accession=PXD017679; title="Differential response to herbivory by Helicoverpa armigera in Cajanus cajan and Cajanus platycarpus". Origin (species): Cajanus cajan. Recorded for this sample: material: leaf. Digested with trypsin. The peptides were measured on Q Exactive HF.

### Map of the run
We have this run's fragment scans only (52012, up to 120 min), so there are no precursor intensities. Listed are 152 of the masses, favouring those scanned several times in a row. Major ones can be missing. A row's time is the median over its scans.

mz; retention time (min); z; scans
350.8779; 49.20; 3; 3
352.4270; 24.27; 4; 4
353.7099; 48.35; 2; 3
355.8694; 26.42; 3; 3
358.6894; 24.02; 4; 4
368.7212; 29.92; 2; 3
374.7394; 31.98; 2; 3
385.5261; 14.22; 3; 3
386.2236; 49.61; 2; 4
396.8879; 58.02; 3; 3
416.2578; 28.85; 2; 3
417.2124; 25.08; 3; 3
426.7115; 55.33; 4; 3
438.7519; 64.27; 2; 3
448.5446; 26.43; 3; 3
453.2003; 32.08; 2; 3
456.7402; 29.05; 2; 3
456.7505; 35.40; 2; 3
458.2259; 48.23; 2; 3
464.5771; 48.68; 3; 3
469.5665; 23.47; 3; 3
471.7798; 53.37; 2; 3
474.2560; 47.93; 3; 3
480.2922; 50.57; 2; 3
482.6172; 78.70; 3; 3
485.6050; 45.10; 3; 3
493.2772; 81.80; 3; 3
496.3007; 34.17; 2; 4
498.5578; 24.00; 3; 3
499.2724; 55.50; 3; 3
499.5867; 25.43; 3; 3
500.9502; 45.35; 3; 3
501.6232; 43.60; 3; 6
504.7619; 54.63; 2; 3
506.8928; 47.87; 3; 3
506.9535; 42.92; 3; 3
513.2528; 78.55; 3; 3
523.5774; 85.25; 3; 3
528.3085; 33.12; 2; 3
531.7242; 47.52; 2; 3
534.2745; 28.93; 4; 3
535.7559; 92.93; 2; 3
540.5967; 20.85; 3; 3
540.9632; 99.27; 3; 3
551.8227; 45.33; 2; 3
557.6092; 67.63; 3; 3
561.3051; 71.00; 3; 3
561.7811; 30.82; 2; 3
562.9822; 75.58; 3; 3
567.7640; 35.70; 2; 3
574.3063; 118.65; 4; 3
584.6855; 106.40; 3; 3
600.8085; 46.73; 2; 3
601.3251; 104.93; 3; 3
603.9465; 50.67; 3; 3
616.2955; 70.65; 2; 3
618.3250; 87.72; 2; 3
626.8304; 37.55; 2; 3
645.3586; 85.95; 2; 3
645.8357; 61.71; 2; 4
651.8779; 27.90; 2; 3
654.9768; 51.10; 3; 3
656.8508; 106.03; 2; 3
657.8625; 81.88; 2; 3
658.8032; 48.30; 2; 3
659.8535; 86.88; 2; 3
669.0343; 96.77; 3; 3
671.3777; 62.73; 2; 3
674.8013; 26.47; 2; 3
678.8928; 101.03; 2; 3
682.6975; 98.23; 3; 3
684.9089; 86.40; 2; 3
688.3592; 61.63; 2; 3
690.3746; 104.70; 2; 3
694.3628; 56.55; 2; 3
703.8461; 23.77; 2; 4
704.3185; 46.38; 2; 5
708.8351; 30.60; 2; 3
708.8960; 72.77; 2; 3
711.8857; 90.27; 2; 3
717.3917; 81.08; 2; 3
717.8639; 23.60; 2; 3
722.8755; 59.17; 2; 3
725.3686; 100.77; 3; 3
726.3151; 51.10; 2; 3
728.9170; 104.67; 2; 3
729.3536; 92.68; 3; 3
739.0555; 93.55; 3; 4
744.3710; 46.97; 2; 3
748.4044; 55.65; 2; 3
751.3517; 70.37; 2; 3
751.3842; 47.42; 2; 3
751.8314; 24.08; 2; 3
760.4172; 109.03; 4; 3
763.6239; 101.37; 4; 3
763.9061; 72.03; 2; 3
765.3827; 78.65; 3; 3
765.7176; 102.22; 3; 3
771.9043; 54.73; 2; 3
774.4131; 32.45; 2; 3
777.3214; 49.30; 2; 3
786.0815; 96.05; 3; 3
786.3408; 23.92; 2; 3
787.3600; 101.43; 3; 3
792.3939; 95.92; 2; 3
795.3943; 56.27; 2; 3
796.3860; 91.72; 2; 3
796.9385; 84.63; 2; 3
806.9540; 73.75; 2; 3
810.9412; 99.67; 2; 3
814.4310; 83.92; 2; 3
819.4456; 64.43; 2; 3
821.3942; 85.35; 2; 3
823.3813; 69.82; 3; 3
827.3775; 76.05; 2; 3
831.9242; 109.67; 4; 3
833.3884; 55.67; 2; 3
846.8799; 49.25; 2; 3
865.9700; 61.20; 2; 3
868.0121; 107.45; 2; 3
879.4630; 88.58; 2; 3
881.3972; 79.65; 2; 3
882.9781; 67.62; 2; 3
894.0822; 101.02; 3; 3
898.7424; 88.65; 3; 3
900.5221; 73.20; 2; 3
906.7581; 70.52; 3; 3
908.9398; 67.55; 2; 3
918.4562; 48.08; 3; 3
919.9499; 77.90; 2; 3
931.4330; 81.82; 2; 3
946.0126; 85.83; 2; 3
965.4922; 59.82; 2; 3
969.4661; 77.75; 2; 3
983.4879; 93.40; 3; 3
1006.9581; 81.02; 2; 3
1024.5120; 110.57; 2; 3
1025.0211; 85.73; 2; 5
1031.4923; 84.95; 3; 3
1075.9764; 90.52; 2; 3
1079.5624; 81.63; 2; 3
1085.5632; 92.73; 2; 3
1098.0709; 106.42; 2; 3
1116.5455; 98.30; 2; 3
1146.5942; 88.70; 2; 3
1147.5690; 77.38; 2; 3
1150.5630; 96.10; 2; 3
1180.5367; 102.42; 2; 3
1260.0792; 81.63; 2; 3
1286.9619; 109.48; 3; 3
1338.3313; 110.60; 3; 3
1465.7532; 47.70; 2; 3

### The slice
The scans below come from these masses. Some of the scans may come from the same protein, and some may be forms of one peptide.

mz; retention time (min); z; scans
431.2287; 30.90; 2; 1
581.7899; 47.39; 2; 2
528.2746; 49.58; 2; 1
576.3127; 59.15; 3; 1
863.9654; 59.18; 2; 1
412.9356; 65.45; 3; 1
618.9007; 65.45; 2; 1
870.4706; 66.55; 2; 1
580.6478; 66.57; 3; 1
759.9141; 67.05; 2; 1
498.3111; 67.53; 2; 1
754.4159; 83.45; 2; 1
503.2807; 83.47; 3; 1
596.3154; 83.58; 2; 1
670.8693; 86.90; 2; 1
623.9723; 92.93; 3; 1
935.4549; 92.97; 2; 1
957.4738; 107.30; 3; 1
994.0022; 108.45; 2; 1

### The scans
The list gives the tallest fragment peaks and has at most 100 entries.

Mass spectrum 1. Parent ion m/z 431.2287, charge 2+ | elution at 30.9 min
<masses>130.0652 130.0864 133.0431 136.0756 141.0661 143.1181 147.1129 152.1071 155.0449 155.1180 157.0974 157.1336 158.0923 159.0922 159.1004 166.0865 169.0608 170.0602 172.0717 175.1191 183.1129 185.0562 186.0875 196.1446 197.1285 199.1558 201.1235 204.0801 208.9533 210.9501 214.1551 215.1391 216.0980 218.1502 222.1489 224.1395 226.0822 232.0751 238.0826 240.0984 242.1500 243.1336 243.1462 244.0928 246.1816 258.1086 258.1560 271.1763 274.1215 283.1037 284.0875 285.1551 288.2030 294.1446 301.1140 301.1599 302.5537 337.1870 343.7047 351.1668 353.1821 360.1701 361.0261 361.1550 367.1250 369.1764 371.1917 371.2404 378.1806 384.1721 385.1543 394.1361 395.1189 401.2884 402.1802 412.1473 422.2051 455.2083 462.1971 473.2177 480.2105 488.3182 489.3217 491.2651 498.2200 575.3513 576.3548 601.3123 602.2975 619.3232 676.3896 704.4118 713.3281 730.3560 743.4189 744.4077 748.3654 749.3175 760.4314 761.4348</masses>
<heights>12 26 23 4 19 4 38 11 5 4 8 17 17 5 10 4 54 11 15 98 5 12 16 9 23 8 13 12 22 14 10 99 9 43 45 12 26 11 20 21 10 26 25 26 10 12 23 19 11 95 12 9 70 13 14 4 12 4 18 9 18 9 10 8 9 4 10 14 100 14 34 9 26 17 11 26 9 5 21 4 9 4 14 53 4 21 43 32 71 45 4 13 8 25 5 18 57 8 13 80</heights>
Assignment: LEQLC[Carbamidomethyl]AK
ID confidence: firm
From: Citrate synthase (KK1_014608, A0A151SWK2)
Peak identities:
ion	m/z
y1	147.1129
y2	218.1502
y3	378.1806
y4	491.2651
y5	619.3232
y6	748.3654
b2	243.1336
b3	371.1917
y1-NH3	130.0864
y2-NH3	201.1235
y3-H2O	360.1701
y3-NH3	361.1550
y5-NH3	602.2975
y6-H2O	730.3560
b3-H2O	353.1821
a2	215.1391
int(QLC[Carbamidomethyl])	402.1802
int(QLC[Carbamidomethyl]A)	473.2177
imm C(cam)	133.0431
Further peaks fit a co-eluting peptide: VGQSTVLR, charge 2, m/z 430.25; its peaks: b2 157.0974, y1 175.1191, b3 285.1551, y2 288.2030, y4 488.3182, y5 575.3513, y7 760.4314

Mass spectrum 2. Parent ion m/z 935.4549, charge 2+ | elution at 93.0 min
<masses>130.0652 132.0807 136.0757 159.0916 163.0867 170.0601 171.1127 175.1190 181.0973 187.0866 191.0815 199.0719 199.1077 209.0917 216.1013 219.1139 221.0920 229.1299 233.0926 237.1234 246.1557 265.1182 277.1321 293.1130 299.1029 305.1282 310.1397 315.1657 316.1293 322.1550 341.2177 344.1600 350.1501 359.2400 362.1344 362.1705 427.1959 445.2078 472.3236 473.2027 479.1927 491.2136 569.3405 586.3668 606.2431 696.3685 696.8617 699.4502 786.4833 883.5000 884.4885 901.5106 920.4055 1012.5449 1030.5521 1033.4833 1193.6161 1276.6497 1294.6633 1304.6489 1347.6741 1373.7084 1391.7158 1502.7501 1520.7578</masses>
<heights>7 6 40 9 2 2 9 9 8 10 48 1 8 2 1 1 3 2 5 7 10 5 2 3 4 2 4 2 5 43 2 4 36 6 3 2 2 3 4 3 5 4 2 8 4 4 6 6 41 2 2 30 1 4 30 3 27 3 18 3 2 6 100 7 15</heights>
Assignment: YWEPTYEDSLNLIAR
ID confidence: firm
From: Citrate synthase (KK1_014608, A0A151SWK2)
Peak identities:
ion	m/z
y1	175.1190
y2	246.1557
y3	359.2400
y4	472.3236
y5	586.3668
y6	699.4502
y7	786.4833
y8	901.5106
y9	1030.5521
y10	1193.6161
y11	1294.6633
y12	1391.7158
y12^2+	696.3685
y13	1520.7578
b2	350.1501
b3	479.1927
y2-NH3	229.1299
y5-NH3	569.3405
y8-H2O	883.5000
y8-NH3	884.4885
y9-H2O	1012.5449
y11-H2O	1276.6497
y12-H2O	1373.7084
y13-H2O	1502.7501
a2	322.1550
int(PT-CO)	171.1127
int(PT-H2O)	181.0973
int(PT)	199.1077
int(TY-CO)	237.1234
int(TY)	265.1182
int(YE)	293.1130
int(SLN)	315.1657
int(WE)	316.1293
int(LNL)	341.2177
int(PTY-H2O)	344.1600
int(PTY)	362.1705
int(EPTY)	491.2136
int(PTYED)	606.2431
imm Y	136.0757
imm W	159.0916

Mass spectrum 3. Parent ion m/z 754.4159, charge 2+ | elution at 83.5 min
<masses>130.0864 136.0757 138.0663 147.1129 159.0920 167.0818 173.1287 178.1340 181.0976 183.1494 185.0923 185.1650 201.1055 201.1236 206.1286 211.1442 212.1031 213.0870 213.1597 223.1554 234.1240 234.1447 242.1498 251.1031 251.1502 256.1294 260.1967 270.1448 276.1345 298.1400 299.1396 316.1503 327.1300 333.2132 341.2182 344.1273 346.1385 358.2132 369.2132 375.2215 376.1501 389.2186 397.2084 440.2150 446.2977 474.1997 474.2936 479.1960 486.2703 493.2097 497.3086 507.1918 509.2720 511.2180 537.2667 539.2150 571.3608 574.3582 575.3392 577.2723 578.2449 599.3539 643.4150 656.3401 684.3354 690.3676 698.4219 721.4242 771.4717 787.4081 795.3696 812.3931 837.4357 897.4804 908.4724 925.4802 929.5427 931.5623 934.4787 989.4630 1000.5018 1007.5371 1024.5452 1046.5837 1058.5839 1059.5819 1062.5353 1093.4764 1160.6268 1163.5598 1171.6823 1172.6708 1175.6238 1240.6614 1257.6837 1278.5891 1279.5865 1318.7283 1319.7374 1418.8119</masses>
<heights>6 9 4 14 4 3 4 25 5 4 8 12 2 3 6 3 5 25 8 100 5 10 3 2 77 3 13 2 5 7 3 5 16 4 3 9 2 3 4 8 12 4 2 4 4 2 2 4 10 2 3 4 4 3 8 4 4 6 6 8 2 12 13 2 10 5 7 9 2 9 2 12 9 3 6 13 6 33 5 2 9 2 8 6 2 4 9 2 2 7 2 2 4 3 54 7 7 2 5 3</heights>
Assignment: HLPNDPLFQLVSK
ID confidence: firm
From: Citrate synthase (KK1_014608, A0A151SWK2)
Peak identities:
ion	m/z
y1	147.1129
y2	234.1447
y3	333.2132
y4	446.2977
y5	574.3582
y6	721.4242
y8	931.5623
y9	1046.5837
y10	1160.6268
y11	1257.6837
b2	251.1502
b5	577.2723
b7	787.4081
b8	934.4787
b9	1062.5353
b10	1175.6238
y1-NH3	130.0864
y11-NH3	1240.6614
a2	223.1554
int(LP-CO)	183.1494
int(DP-CO)	185.0923
int(LV-CO)	185.1650
int(LP)	211.1442
int(PN)	212.1031
int(DP)	213.0870
int(LV)	213.1597
int(QL)	242.1498
int(FQ)	276.1345
int(PND)	327.1300
int(QLV)	341.2182
int(PLF)	358.2132
int(LFQ)	389.2186
int(LPND)	440.2150
int(PLFQ)	486.2703
int(PNDPL)	537.2667
int(PLFQL)	599.3539
int(PNDPLF)	684.3354
int(PLFQLV)	698.4219
Further peaks fit a co-eluting peptide: MPDYYFDTVDLK, charge 2, m/z 753.84; its peaks: y2 260.1967, b3 344.1273, y3 375.2215, y4 474.2936, b4 507.1918, y5 575.3392, y6 690.3676, y7 837.4357, y8 1000.5018, y9 1163.5598, y10 1278.5891

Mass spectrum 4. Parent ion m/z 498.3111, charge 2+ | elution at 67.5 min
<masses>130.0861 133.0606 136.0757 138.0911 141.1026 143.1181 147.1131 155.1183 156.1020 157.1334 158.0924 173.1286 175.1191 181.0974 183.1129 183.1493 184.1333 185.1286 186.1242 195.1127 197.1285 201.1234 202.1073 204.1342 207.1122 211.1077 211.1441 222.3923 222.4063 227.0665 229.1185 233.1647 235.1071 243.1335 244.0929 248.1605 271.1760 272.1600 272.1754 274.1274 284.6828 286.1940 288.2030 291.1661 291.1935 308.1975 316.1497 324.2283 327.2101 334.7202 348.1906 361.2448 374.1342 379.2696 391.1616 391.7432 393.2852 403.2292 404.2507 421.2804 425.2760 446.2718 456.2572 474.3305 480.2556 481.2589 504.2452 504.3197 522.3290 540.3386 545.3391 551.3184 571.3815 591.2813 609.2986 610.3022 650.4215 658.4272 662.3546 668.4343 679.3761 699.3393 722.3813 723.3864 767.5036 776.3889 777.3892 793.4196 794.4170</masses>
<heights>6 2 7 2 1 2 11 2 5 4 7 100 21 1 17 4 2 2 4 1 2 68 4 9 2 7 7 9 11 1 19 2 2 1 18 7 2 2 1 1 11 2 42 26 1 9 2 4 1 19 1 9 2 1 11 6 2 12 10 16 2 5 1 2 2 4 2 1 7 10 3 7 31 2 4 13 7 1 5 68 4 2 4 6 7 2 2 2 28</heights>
Assignment: EVVPPILTK
ID confidence: firm
From: Citrate synthase (KK1_014608, A0A151SWK2)
Peak identities:
ion	m/z
y1	147.1131
y2	248.1605
y3	361.2448
y4	474.3305
y5	571.3815
y5^2+	286.1940
y6	668.4343
y6^2+	334.7202
y7	767.5036
b2	229.1185
y1-NH3	130.0861
y6-H2O	650.4215
y8-NH3^2+	425.2760
b2-H2O	211.1077
a2	201.1234
int(PPI)	308.1975
int(PIL)	324.2283
int(PPIL)	421.2804
int(PPILT)	522.3290

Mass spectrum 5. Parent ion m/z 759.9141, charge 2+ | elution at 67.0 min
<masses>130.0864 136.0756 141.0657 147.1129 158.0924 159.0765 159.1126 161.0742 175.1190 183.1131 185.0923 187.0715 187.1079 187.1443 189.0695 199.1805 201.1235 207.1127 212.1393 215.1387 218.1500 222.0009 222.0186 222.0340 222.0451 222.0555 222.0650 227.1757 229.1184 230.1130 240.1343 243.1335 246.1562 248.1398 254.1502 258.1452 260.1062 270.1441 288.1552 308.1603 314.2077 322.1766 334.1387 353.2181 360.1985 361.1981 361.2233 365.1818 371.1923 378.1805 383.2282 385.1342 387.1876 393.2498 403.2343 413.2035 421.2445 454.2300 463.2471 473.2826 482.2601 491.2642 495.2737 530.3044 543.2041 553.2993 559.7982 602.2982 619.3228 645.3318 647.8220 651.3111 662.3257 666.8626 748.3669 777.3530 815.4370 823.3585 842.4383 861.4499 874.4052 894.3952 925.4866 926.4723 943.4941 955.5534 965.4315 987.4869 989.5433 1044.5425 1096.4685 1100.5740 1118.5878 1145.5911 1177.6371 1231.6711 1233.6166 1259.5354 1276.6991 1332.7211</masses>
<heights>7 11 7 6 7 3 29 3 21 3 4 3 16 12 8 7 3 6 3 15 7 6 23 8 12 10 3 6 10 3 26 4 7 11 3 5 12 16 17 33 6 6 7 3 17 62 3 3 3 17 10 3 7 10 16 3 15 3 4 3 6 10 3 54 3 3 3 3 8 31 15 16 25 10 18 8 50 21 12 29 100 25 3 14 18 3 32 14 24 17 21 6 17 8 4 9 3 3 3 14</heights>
Relative to scan 1, this peptide measures about 657.37 Da heavier. Recurring here: that scan's y1, y2, y3, y4, y5 and y6.
Assignment: SVTLEKLEQLC[Carbamidomethyl]AK
ID confidence: firm
From: Citrate synthase (KK1_014608, A0A151SWK2)
Peak identities:
ion	m/z
y1	147.1129
y2	218.1500
y3	378.1805
y4	491.2642
y5	619.3228
y6	748.3669
y7	861.4499
y8	989.5433
y8^2+	495.2737
y9	1118.5878
y9^2+	559.7982
y10	1231.6711
y11	1332.7211
y11^2+	666.8626
b2	187.1079
b3	288.1552
y1-NH3	130.0864
y2-NH3	201.1235
y5-NH3	602.2982
y9-H2O	1100.5740
b3-H2O	270.1441
b4-H2O	383.2282
a2	159.1126
int(VTL)	314.2077
int(LEQ)	371.1923

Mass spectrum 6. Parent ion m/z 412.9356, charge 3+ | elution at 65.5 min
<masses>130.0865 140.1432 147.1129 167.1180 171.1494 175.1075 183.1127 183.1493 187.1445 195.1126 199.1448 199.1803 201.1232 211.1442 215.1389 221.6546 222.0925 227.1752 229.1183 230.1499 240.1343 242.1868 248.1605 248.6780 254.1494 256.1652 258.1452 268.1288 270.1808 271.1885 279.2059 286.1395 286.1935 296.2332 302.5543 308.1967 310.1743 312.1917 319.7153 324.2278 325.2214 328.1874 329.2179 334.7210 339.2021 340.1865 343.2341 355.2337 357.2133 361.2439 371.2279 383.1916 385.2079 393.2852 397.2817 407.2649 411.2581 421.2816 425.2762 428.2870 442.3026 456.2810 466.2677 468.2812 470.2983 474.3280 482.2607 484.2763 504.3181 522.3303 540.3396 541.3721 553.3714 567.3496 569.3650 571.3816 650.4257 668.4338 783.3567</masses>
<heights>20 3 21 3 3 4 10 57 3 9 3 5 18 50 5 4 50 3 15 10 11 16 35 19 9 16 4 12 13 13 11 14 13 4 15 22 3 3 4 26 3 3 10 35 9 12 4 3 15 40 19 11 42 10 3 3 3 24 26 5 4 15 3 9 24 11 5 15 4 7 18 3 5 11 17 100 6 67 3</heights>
Compared with scan 4, this peptide measures about 241.18 Da heavier. Recurring here: scan 4's y1, y2, y3, y4, y5, y5^2+, y6 and y6^2+. Shifted by that mass: that scan's b2 to 470.2983 (b4 here).
Assignment: IKEVVPPILTK
ID confidence: firm
From: Citrate synthase (KK1_014608, A0A151SWK2)
Peak identities:
ion	m/z
y1	147.1129
y2	248.1605
y3	361.2439
y4	474.3280
y5	571.3816
y5^2+	286.1935
y6	668.4338
y6^2+	334.7210
b2	242.1868
b3	371.2279
b4	470.2983
b5	569.3650
y1-NH3	130.0865
y2-H2O	230.1499
y5-H2O	553.3714
y6-H2O	650.4257
y8-NH3^2+	425.2762
a3	343.2341
a4	442.3026
a5	541.3721
int(PP-CO)	167.1180
int(VV-CO)	171.1494
int(PI-CO)	183.1493
int(LT-CO)	187.1445
int(PP)	195.1126
int(VV)	199.1448
int(IL-CO)	199.1803
int(EV-CO)	201.1232
int(PI)	211.1442
int(LT)	215.1389
int(IL)	227.1752
int(EV)	229.1183
int(KE-H2O)	240.1343
int(KE)	258.1452
int(PPI)	308.1967
int(EVV-H2O)	310.1743
int(PIL)	324.2278
int(EVV)	328.1874
int(KEV-H2O)	339.2021
int(KEV)	357.2133
int(VPPI)	407.2649
int(PPIL)	421.2816
int(KEVV)	456.2810
int(PPILT)	522.3303

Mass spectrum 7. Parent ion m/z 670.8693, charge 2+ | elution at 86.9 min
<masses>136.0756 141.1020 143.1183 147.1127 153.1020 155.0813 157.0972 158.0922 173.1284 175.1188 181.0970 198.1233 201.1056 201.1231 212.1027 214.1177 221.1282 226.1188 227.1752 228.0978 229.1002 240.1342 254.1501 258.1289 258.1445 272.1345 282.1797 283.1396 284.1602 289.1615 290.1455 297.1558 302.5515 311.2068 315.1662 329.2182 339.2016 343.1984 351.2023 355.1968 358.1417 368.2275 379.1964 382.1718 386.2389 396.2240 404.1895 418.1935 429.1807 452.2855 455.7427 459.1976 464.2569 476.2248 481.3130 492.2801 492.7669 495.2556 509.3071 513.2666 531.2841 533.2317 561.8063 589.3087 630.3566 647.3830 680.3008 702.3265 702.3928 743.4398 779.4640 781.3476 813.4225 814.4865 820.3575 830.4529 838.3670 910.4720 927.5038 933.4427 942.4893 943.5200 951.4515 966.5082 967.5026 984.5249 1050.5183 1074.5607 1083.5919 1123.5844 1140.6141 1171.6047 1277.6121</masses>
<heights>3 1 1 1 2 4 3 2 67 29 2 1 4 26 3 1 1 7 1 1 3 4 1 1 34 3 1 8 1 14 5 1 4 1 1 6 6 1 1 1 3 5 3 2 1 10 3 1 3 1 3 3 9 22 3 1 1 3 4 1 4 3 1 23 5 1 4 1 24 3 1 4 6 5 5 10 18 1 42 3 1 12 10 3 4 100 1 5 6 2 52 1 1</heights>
Assignment: SIGVGPQLIWDR
ID confidence: firm
From: Citrate synthase (KK1_014608, A0A151SWK2)
Peak identities:
ion	m/z
y1	175.1188
y2	290.1455
y3	476.2248
y4	589.3087
y5	702.3928
y6	830.4529
y7	927.5038
y7^2+	464.2569
y8	984.5249
y8^2+	492.7669
y9	1083.5919
y10	1140.6141
b2	201.1231
b3	258.1445
y1-NH3	158.0922
y2-H2O	272.1345
y3-NH3	459.1976
y6-NH3	813.4225
y7-NH3	910.4720
y7-NH3^2+	455.7427
y8-H2O	966.5082
y8-NH3	967.5026
y10-NH3	1123.5844
y10-H2O^2+	561.8063
b3-H2O	240.1342
b4-H2O	339.2016
b5-H2O	396.2240
a2	173.1284
int(GP)	155.0813
int(GV)	157.0972
int(PQ-CO)	198.1233
int(GVG)	214.1177
int(PQ)	226.1188
int(LI)	227.1752
int(VGP)	254.1501
int(GPQ)	283.1396
int(PQLI)	452.2855
Further peaks fit a co-eluting peptide: LSTASAIASGTVLGTFEDNR, charge 3, m/z 670.68; its peaks: y2 289.1615, y3 404.1895, y4 533.2317, y5 680.3008, y6 781.3476, y7 838.3670, y8 951.4515, y9 1050.5183

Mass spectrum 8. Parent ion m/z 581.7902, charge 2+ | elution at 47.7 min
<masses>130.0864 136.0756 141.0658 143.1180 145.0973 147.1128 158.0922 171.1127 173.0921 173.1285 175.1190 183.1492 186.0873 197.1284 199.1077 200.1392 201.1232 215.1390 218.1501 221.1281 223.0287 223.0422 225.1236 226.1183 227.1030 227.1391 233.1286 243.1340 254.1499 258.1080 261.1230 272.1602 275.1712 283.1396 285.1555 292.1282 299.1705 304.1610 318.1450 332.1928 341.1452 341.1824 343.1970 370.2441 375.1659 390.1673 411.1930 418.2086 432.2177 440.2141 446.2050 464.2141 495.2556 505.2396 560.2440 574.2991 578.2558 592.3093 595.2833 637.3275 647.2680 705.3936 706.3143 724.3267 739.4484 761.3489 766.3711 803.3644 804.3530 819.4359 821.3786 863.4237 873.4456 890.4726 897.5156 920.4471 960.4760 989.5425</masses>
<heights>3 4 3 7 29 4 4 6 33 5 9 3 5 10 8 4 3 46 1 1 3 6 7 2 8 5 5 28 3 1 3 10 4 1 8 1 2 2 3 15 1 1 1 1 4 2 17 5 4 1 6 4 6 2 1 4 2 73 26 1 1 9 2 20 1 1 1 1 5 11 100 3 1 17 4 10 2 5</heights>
Assignment: ELVPEYQER
ID confidence: firm
From: Citrate synthase (KK1_014608, A0A151SWK2)
Peak identities:
ion	m/z
y1	175.1190
y2	304.1610
y3	432.2177
y4	595.2833
y5	724.3267
y6	821.3786
y6^2+	411.1930
y7	920.4471
b2	243.1340
y1-NH3	158.0922
y4-NH3	578.2558
y5-H2O	706.3143
y6-H2O	803.3644
y6-NH3	804.3530
b2-H2O	225.1236
a2	215.1390
int(VP)	197.1284
int(PE-CO)	199.1077
int(PE)	227.1030
int(QE)	258.1080
int(YQ)	292.1282
int(PEY)	390.1673
int(PEYQE)	647.2680
imm Y	136.0756
Further peaks fit a co-eluting peptide: TAVANIPYGGAK, charge 2, m/z 581.32; its peaks: y1 147.1128, b2 173.0921, y2 218.1501, b3 272.1602, y3 275.1712, y4 332.1928, b4 343.1970, y5 495.2556, y6 592.3093, y7 705.3936, y8 819.4359, y9 890.4726, y10 989.5425

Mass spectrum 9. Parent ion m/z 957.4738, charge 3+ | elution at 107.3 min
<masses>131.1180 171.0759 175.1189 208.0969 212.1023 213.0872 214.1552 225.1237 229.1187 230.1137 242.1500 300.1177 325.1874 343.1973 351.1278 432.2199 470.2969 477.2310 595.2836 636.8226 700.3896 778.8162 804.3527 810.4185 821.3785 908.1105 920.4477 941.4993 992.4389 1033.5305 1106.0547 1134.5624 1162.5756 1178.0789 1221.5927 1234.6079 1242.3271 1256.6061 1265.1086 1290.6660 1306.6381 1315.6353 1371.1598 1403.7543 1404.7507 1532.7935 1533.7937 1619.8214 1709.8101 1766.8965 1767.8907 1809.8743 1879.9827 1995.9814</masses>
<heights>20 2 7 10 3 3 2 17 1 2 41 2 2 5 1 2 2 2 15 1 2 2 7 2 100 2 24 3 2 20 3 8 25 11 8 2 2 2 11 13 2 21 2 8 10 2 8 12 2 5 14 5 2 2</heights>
Compared with scan 8, this peptide measures about 1707.83 Da heavier. Shared peaks include that scan's y1, y3, y4, y6 and y7.
Assignment: LQTSSSGNTDLFSELKELVPEYQER
ID confidence: firm
From: Citrate synthase (KK1_014608, A0A151SWK2)
Peak identities:
ion	m/z
y1	175.1189
y3	432.2199
y4	595.2836
y6	821.3785
y7	920.4477
y8	1033.5305
y9	1162.5756
y10	1290.6660
y11	1403.7543
y12	1532.7935
y13	1619.8214
y13^2+	810.4185
y14	1766.8965
y15	1879.9827
b2	242.1500
b3	343.1973
y6-NH3	804.3527
b2-NH3	225.1237
b3-H2O	325.1874
a2	214.1552
int(QT-H2O)	212.1023
int(DL)	229.1187
int(QT)	230.1137
int(KELV)	470.2969
int(TDLF)	477.2310
y11 isotope	1404.7507

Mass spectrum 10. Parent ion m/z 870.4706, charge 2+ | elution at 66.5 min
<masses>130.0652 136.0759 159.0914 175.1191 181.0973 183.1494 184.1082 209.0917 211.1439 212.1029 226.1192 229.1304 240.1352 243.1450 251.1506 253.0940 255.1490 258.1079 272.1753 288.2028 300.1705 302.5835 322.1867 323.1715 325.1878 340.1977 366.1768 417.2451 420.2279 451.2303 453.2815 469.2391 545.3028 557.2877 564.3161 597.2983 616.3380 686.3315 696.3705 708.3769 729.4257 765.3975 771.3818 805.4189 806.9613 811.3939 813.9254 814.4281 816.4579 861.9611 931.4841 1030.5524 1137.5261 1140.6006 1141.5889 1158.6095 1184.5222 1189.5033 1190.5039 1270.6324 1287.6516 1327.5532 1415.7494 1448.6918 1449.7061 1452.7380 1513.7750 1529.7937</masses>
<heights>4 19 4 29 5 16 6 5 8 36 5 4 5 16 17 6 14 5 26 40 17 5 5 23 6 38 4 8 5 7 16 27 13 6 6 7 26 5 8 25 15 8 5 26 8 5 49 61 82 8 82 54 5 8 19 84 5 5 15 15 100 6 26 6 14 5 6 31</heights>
Assignment: IPNKEQVDSLAQELR
ID confidence: firm
From: Citrate synthase (KK1_014608, A0A151SWK2)
Peak identities:
ion	m/z
y1	175.1191
y2	288.2028
y3	417.2451
y4	545.3028
y5	616.3380
y6	729.4257
y7	816.4579
y8	931.4841
y9	1030.5524
y10	1158.6095
y11	1287.6516
y12	1415.7494
y12^2+	708.3769
y13	1529.7937
y13^2+	765.3975
y14^2+	813.9254
b2	211.1439
b3	325.1878
b4	453.2815
b13	1452.7380
y10-H2O	1140.6006
y10-NH3	1141.5889
y11-NH3	1270.6324
y14-NH3^2+	805.4189
b5-H2O	564.3161
a2	183.1494
p-NH3^2+	861.9611
int(PN-CO)	184.1082
int(PN)	212.1029
int(NK)	243.1450
int(EQ)	258.1079
int(PNK)	340.1977
int(PNKE)	469.2391
int(PNKEQ)	597.2983
int(PNKEQV)	696.3705
y14^2+ isotope	814.4281

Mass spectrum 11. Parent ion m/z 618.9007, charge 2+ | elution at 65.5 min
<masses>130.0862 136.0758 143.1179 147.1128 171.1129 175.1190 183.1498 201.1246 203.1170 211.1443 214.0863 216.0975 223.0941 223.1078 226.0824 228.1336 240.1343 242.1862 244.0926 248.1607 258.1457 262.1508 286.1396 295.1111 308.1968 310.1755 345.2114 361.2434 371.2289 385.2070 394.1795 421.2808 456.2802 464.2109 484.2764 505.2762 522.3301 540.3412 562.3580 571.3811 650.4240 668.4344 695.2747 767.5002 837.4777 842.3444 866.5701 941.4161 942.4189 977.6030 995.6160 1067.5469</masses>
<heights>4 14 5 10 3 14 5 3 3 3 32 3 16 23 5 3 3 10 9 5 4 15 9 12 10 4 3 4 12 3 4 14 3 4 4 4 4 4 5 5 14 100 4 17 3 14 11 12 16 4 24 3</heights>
Same neutral mass as scan 6, at another charge and at about the same time. Recurring here: that scan's b2, b3, y1, y2, y3, y5 and y6.
Assignment: IKEVVPPILTK
ID confidence: firm
From: Citrate synthase (KK1_014608, A0A151SWK2)
Peak identities:
ion	m/z
y1	147.1128
y2	248.1607
y3	361.2434
y5	571.3811
y6	668.4344
y7	767.5002
y8	866.5701
y9	995.6160
y10^2+	562.3580
b2	242.1862
b3	371.2289
y1-NH3	130.0862
y6-H2O	650.4240
y9-H2O	977.6030
int(PI-CO)	183.1498
int(PI)	211.1443
int(KE-H2O)	240.1343
int(KE)	258.1457
int(PPI)	308.1968
int(PPIL)	421.2808
int(KEVV)	456.2802
int(PPILT)	522.3301

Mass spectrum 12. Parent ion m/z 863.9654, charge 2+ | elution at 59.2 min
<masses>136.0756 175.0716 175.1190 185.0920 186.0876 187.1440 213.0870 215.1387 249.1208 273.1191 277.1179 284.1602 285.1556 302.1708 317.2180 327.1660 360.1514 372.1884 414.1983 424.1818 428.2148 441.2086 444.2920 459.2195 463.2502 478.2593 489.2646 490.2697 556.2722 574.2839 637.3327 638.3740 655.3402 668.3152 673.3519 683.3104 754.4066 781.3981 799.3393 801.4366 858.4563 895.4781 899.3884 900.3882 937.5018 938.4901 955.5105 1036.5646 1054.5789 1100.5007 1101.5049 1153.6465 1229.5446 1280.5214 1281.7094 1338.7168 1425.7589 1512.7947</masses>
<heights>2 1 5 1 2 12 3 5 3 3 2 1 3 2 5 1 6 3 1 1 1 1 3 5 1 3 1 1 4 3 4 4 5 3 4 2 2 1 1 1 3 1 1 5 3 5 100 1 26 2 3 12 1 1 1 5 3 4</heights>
Assignment: TLSSGQVVPGYGHGVLR
ID confidence: firm
From: Citrate synthase (KK1_014608, A0A151SWK2)
Peak identities:
ion	m/z
y1	175.1190
y4	444.2920
y6	638.3740
y7	801.4366
y8	858.4563
y9	955.5105
y9^2+	478.2593
y10	1054.5789
y11	1153.6465
y12	1281.7094
y13	1338.7168
y14	1425.7589
y15	1512.7947
b2	215.1387
b3	302.1708
b6	574.2839
b7	673.3519
y9-NH3	938.4901
b3-H2O	284.1602
b5-H2O	428.2148
b6-H2O	556.2722
b7-H2O	655.3402
b8-H2O	754.4066
a2	187.1440
int(SS)	175.0716
int(GQ)	186.0876
int(SGQ)	273.1191
int(GQV)	285.1556
int(SSGQ)	360.1514
int(SGQV)	372.1884
imm Y	136.0756

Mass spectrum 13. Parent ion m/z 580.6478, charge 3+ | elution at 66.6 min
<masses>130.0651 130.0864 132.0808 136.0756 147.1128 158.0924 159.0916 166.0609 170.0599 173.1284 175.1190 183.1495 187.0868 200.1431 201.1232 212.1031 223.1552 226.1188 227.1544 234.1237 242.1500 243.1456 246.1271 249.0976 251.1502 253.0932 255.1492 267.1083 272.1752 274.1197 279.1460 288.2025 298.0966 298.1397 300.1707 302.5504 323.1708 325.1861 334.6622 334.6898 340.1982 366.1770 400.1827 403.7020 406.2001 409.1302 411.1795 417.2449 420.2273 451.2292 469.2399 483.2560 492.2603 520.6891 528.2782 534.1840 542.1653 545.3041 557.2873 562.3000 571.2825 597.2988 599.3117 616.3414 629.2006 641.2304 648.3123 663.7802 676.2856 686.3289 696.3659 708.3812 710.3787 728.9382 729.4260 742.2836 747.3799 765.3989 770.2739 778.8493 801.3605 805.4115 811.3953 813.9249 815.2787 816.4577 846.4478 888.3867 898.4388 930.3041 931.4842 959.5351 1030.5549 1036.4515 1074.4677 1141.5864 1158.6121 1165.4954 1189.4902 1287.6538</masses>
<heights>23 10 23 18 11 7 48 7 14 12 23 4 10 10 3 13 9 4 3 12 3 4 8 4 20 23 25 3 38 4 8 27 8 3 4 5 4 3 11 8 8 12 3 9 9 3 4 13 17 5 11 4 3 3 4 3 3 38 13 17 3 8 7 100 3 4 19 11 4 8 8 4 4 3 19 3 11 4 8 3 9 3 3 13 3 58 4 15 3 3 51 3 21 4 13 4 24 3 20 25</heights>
Same neutral mass as scan 10, in a different charge state and at about the same time. Shared peaks include that scan's y7, y8, y9, y10, y11, y12^2+, y13^2+ and y14^2+.
Assignment: IPNKEQVDSLAQELR
ID confidence: firm
From: Citrate synthase (KK1_014608, A0A151SWK2)
Peak identities:
ion	m/z
y1	175.1190
y2	288.2025
y3	417.2449
y4	545.3041
y5	616.3414
y6	729.4260
y7	816.4577
y8	931.4842
y9	1030.5549
y10	1158.6121
y11	1287.6538
y12^2+	708.3812
y13^2+	765.3989
y14^2+	813.9249
b3	325.1861
b6	710.3787
y1-NH3	158.0924
y4-NH3	528.2782
y5-NH3	599.3117
y10-NH3	1141.5864
y14-NH3^2+	805.4115
a2	183.1495
int(PNK)	340.1982
int(PNKE)	469.2399
int(PNKEQ)	597.2988
int(PNKEQV)	696.3659

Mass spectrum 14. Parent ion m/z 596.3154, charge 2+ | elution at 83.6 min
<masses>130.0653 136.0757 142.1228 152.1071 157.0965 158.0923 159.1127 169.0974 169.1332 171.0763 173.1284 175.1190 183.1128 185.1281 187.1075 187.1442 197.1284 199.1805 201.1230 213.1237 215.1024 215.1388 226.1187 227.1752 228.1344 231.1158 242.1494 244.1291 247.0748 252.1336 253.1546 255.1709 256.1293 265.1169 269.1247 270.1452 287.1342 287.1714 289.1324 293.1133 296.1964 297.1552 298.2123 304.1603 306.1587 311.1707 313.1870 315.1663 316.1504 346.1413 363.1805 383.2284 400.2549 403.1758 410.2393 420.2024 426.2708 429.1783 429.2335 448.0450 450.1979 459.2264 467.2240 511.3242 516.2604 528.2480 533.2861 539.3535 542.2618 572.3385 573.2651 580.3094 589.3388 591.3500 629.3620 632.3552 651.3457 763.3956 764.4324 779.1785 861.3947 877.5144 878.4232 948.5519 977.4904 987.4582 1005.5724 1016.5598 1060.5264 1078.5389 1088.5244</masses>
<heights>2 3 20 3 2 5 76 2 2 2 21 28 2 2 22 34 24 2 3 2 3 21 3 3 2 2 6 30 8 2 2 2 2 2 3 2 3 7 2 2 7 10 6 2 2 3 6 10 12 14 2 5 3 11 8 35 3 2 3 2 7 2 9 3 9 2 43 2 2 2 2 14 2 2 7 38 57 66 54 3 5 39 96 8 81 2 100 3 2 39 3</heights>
Assignment: ITVDMVLGGMR
ID confidence: firm
From: Citrate synthase (KK1_014608, A0A151SWK2)
Peak identities:
ion	m/z
y1	175.1190
y2	306.1587
y3	363.1805
y4	420.2024
y5	533.2861
y6	632.3552
y7	763.3956
y8	878.4232
y9	977.4904
y10	1078.5389
b2	215.1388
b4	429.2335
y1-NH3	158.0923
y2-NH3	289.1324
y4-NH3	403.1758
y5-NH3	516.2604
y8-NH3	861.3947
y10-H2O	1060.5264
b2-H2O	197.1284
b3-H2O	296.1964
b5-H2O	542.2618
a2	187.1442
int(TV-CO)	173.1284
int(TV-H2O)	183.1128
int(VD-CO)	187.1075
int(TV)	201.1230
int(VD)	215.1024
int(LGG)	228.1344
int(MV)	231.1158
int(DM)	247.0748
int(TVD)	316.1504
int(VDM)	346.1413
int(DMVL)	459.2264

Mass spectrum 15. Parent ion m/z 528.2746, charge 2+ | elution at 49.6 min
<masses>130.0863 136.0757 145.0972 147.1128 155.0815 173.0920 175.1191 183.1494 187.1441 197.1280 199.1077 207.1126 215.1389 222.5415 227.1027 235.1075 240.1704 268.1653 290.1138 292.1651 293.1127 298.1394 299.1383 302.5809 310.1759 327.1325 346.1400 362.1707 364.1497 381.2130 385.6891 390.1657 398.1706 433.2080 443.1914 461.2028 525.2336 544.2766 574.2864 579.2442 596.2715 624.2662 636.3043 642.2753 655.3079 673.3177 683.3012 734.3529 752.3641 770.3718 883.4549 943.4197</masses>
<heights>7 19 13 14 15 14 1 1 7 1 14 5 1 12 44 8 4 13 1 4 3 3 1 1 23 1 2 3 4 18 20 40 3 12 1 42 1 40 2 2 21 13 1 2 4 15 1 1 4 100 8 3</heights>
Assignment: ATIPEYAYK
ID confidence: firm
From: Citrate synthase (KK1_014608, A0A151SWK2)
Peak identities:
ion	m/z
y1	147.1128
y2	310.1759
y3	381.2130
y4	544.2766
y5	673.3177
y6	770.3718
y6^2+	385.6891
y7	883.4549
b2	173.0920
y1-NH3	130.0863
y2-H2O	292.1651
y5-H2O	655.3079
y6-H2O	752.3641
b2-H2O	155.0815
b3-H2O	268.1653
a2	145.0972
int(TI-CO)	187.1441
int(TI-H2O)	197.1280
int(PE-CO)	199.1077
int(YA-CO)	207.1126
int(TI)	215.1389
int(PE)	227.1027
int(YA)	235.1075
int(EY)	293.1127
int(EYA-H2O)	346.1400
int(EYA)	364.1497
int(PEY)	390.1657
int(YAY)	398.1706
int(PEYA)	461.2028
int(PEYAY)	624.2662
imm Y	136.0757

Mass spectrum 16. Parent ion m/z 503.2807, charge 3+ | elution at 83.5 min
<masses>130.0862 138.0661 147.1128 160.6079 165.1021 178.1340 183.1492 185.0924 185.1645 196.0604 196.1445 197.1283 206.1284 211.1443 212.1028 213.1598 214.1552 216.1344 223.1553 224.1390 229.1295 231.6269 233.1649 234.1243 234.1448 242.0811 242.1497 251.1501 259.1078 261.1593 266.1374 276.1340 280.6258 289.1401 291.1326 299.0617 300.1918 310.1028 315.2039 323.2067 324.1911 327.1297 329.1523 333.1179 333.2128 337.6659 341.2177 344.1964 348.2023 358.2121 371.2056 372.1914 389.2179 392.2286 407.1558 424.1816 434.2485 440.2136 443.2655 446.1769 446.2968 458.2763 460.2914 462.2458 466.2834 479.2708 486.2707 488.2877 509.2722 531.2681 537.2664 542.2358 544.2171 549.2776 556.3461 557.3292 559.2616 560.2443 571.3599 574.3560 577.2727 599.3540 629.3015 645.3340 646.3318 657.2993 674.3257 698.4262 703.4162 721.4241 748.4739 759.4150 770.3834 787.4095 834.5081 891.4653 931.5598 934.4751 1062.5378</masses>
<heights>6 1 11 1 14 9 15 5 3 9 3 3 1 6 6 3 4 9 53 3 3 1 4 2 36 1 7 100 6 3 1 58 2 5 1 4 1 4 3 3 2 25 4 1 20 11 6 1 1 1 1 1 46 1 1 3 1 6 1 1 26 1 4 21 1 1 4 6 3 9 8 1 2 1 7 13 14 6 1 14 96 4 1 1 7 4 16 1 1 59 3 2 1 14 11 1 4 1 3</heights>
The same neutral mass as scan 3, in a different charge state and at about the same time. The peaks in common include that scan's b9, y1, y2, y3, y4, y5, y6 and y8.
Assignment: HLPNDPLFQLVSK
ID confidence: firm
From: Citrate synthase (KK1_014608, A0A151SWK2)
Peak identities:
ion	m/z
y1	147.1128
y2	234.1448
y3	333.2128
y4	446.2968
y5	574.3560
y6	721.4241
y7	834.5081
y8	931.5598
y8^2+	466.2834
b2	251.1501
b3	348.2023
b4	462.2458
b4^2+	231.6269
b5	577.2727
b5^2+	289.1401
b6	674.3257
b6^2+	337.6659
b7	787.4095
b8	934.4751
b9	1062.5378
y1-NH3	130.0862
y2-H2O	216.1344
y3-H2O	315.2039
y5-H2O	556.3461
y5-NH3	557.3292
y6-H2O	703.4162
b5-H2O	559.2616
b5-NH3	560.2443
b5-NH3^2+	280.6258
b6-NH3	657.2993
b6-NH3^2+	329.1523
b7-NH3	770.3834
a2	223.1553
a4	434.2485
a5	549.2776
a6	646.3318
a7	759.4150
int(LP-CO)	183.1492
int(LV-CO)	185.1645
int(LP)	211.1443
int(PN)	212.1028
int(LV)	213.1598
int(QL-CO)	214.1552
int(LF-CO)	233.1649
int(QL)	242.1497
int(LF)	261.1593
int(FQ)	276.1340
int(LVS)	300.1918
int(PND)	327.1297
int(QLV)	341.2177
int(PLF)	358.2121
int(LFQ)	389.2179
int(PNDP)	424.1816
int(LPND)	440.2136
int(PLFQ)	486.2707
int(FQLV)	488.2877
int(PNDPL)	537.2664
int(PLFQL)	599.3540
int(PLFQLV)	698.4262

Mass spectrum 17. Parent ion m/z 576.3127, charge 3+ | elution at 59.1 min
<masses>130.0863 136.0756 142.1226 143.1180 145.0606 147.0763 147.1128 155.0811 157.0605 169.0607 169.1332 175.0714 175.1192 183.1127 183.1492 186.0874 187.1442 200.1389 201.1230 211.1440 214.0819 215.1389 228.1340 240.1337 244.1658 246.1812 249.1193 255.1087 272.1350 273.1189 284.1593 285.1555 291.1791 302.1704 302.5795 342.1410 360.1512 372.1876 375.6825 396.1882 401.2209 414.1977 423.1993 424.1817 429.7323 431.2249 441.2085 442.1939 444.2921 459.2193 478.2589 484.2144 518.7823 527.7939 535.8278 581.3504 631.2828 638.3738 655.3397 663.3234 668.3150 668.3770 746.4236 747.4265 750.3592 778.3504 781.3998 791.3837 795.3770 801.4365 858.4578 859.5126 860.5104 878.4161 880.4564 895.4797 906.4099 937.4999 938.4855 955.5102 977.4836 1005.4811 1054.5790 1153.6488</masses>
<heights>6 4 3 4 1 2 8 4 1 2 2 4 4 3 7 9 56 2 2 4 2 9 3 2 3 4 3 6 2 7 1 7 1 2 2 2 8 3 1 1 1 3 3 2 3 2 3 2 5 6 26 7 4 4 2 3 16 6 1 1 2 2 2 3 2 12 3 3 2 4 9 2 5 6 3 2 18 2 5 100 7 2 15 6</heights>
Same neutral mass as scan 12, at another charge and at about the same time. Recurring here: that scan's y4, y6, y7, y8, y9, y9^2+, y10 and y11.
Assignment: TLSSGQVVPGYGHGVLR
ID confidence: firm
From: Citrate synthase (KK1_014608, A0A151SWK2)
Peak identities:
ion	m/z
y1	175.1192
y4	444.2921
y5	581.3504
y5^2+	291.1791
y6	638.3738
y7	801.4365
y7^2+	401.2209
y8	858.4578
y8^2+	429.7323
y9	955.5102
y9^2+	478.2589
y10	1054.5790
y10^2+	527.7939
y11	1153.6488
b2	215.1389
b3	302.1704
y9-NH3	938.4855
b3-H2O	284.1593
b7-H2O	655.3397
a2	187.1442
int(SG)	145.0606
int(SS-CO)	147.0763
int(PG)	155.0811
int(SS-H2O)	157.0605
int(SS)	175.0714
int(LS-H2O)	183.1127
int(GQ)	186.0874
int(QV-CO)	200.1389
int(LS)	201.1230
int(QV)	228.1340
int(SGQ-H2O)	255.1087
int(SGQ)	273.1189
int(GQV)	285.1555
int(SSGQ)	360.1512
int(SGQV)	372.1876
imm Y	136.0756

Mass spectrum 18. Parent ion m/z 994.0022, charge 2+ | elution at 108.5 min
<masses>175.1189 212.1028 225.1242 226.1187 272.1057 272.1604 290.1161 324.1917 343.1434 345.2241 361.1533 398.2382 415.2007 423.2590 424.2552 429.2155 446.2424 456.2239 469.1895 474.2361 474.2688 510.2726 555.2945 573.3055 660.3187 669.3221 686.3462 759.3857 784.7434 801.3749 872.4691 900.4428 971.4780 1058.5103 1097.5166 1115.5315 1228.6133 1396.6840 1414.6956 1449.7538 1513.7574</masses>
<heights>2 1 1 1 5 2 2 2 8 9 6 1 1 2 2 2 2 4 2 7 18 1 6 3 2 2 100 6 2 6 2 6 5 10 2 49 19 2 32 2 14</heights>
Assignment: GMTALVWLGSAVDPDEGIR
ID confidence: firm
From: Citrate synthase (KK1_014608, A0A151SWK2)
Peak identities:
ion	m/z
y1	175.1189
y3	345.2241
y4	474.2688
y6	686.3462
y7	801.3749
y8	900.4428
y9	971.4780
y10	1058.5103
y11	1115.5315
y12	1228.6133
y13	1414.6956
b3	290.1161
b4	361.1533
b5	474.2361
b6	573.3055
b7	759.3857
b8	872.4691
y6-NH3	669.3221
y11-H2O	1097.5166
y13-H2O	1396.6840
b3-H2O	272.1057
b4-H2O	343.1434
b5-H2O	456.2239
b6-H2O	555.2945
a5	446.2424

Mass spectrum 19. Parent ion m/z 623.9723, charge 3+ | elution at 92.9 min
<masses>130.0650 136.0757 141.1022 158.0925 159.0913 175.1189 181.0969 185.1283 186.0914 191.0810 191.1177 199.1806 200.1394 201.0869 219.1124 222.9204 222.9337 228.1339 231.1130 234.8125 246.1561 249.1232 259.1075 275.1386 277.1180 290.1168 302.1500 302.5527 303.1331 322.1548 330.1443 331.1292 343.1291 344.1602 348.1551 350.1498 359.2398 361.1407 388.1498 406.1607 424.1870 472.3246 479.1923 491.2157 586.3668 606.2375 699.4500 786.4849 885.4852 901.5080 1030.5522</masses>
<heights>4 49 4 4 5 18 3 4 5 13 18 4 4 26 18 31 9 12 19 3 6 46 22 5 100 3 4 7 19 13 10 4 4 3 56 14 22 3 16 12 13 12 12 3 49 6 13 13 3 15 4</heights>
Same neutral mass as scan 2, in a different charge state and at about the same time. Recurring here: that scan's y2, y3, y4, y5, y6, y7, y8 and y9.
Assignment: YWEPTYEDSLNLIAR
ID confidence: firm
From: Citrate synthase (KK1_014608, A0A151SWK2)
Peak identities:
ion	m/z
y1	175.1189
y2	246.1561
y3	359.2398
y4	472.3246
y5	586.3668
y6	699.4500
y7	786.4849
y8	901.5080
y9	1030.5522
b2	350.1498
b3	479.1923
y1-NH3	158.0925
a2	322.1548
int(EPTY)	491.2157
int(PTYED)	606.2375
imm Y	136.0757
imm W	159.0913

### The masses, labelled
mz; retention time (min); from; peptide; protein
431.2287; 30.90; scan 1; LEQLC[Carbamidomethyl]AK; Citrate synthase (A0A151SWK2)
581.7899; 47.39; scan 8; ELVPEYQER; Citrate synthase (A0A151SWK2)
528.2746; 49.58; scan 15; ATIPEYAYK; Citrate synthase (A0A151SWK2)
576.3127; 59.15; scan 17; TLSSGQVVPGYGHGVLR; Citrate synthase (A0A151SWK2)
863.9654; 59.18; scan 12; TLSSGQVVPGYGHGVLR; Citrate synthase (A0A151SWK2)
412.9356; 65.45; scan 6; IKEVVPPILTK; Citrate synthase (A0A151SWK2)
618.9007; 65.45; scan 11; IKEVVPPILTK; Citrate synthase (A0A151SWK2)
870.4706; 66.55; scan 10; IPNKEQVDSLAQELR; Citrate synthase (A0A151SWK2)
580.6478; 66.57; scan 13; IPNKEQVDSLAQELR; Citrate synthase (A0A151SWK2)
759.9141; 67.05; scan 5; SVTLEKLEQLC[Carbamidomethyl]AK; Citrate synthase (A0A151SWK2)
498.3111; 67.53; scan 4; EVVPPILTK; Citrate synthase (A0A151SWK2)
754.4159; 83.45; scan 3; HLPNDPLFQLVSK; Citrate synthase (A0A151SWK2)
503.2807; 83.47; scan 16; HLPNDPLFQLVSK; Citrate synthase (A0A151SWK2)
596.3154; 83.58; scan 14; ITVDMVLGGMR; Citrate synthase (A0A151SWK2)
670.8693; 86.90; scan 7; SIGVGPQLIWDR; Citrate synthase (A0A151SWK2)
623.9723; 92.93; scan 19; YWEPTYEDSLNLIAR; Citrate synthase (A0A151SWK2)
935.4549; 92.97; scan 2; YWEPTYEDSLNLIAR; Citrate synthase (A0A151SWK2)
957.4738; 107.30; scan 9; LQTSSSGNTDLFSELKELVPEYQER; Citrate synthase (A0A151SWK2)
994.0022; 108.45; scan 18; GMTALVWLGSAVDPDEGIR; Citrate synthase (A0A151SWK2)

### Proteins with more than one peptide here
- Scans 1, 2, 3, 4, 5, 6, 7, 8, 9, 10, 11, 12, 13, 14, 15, 16, 17, 18 and 19: 14 peptides of Citrate synthase (KK1_014608, A0A151SWK2). These scans cover residues 30-54, 70-99, 135-149, 152-160, 201-215, 342-358, 374-397, 436-447 and 458-470 of its 470 residues.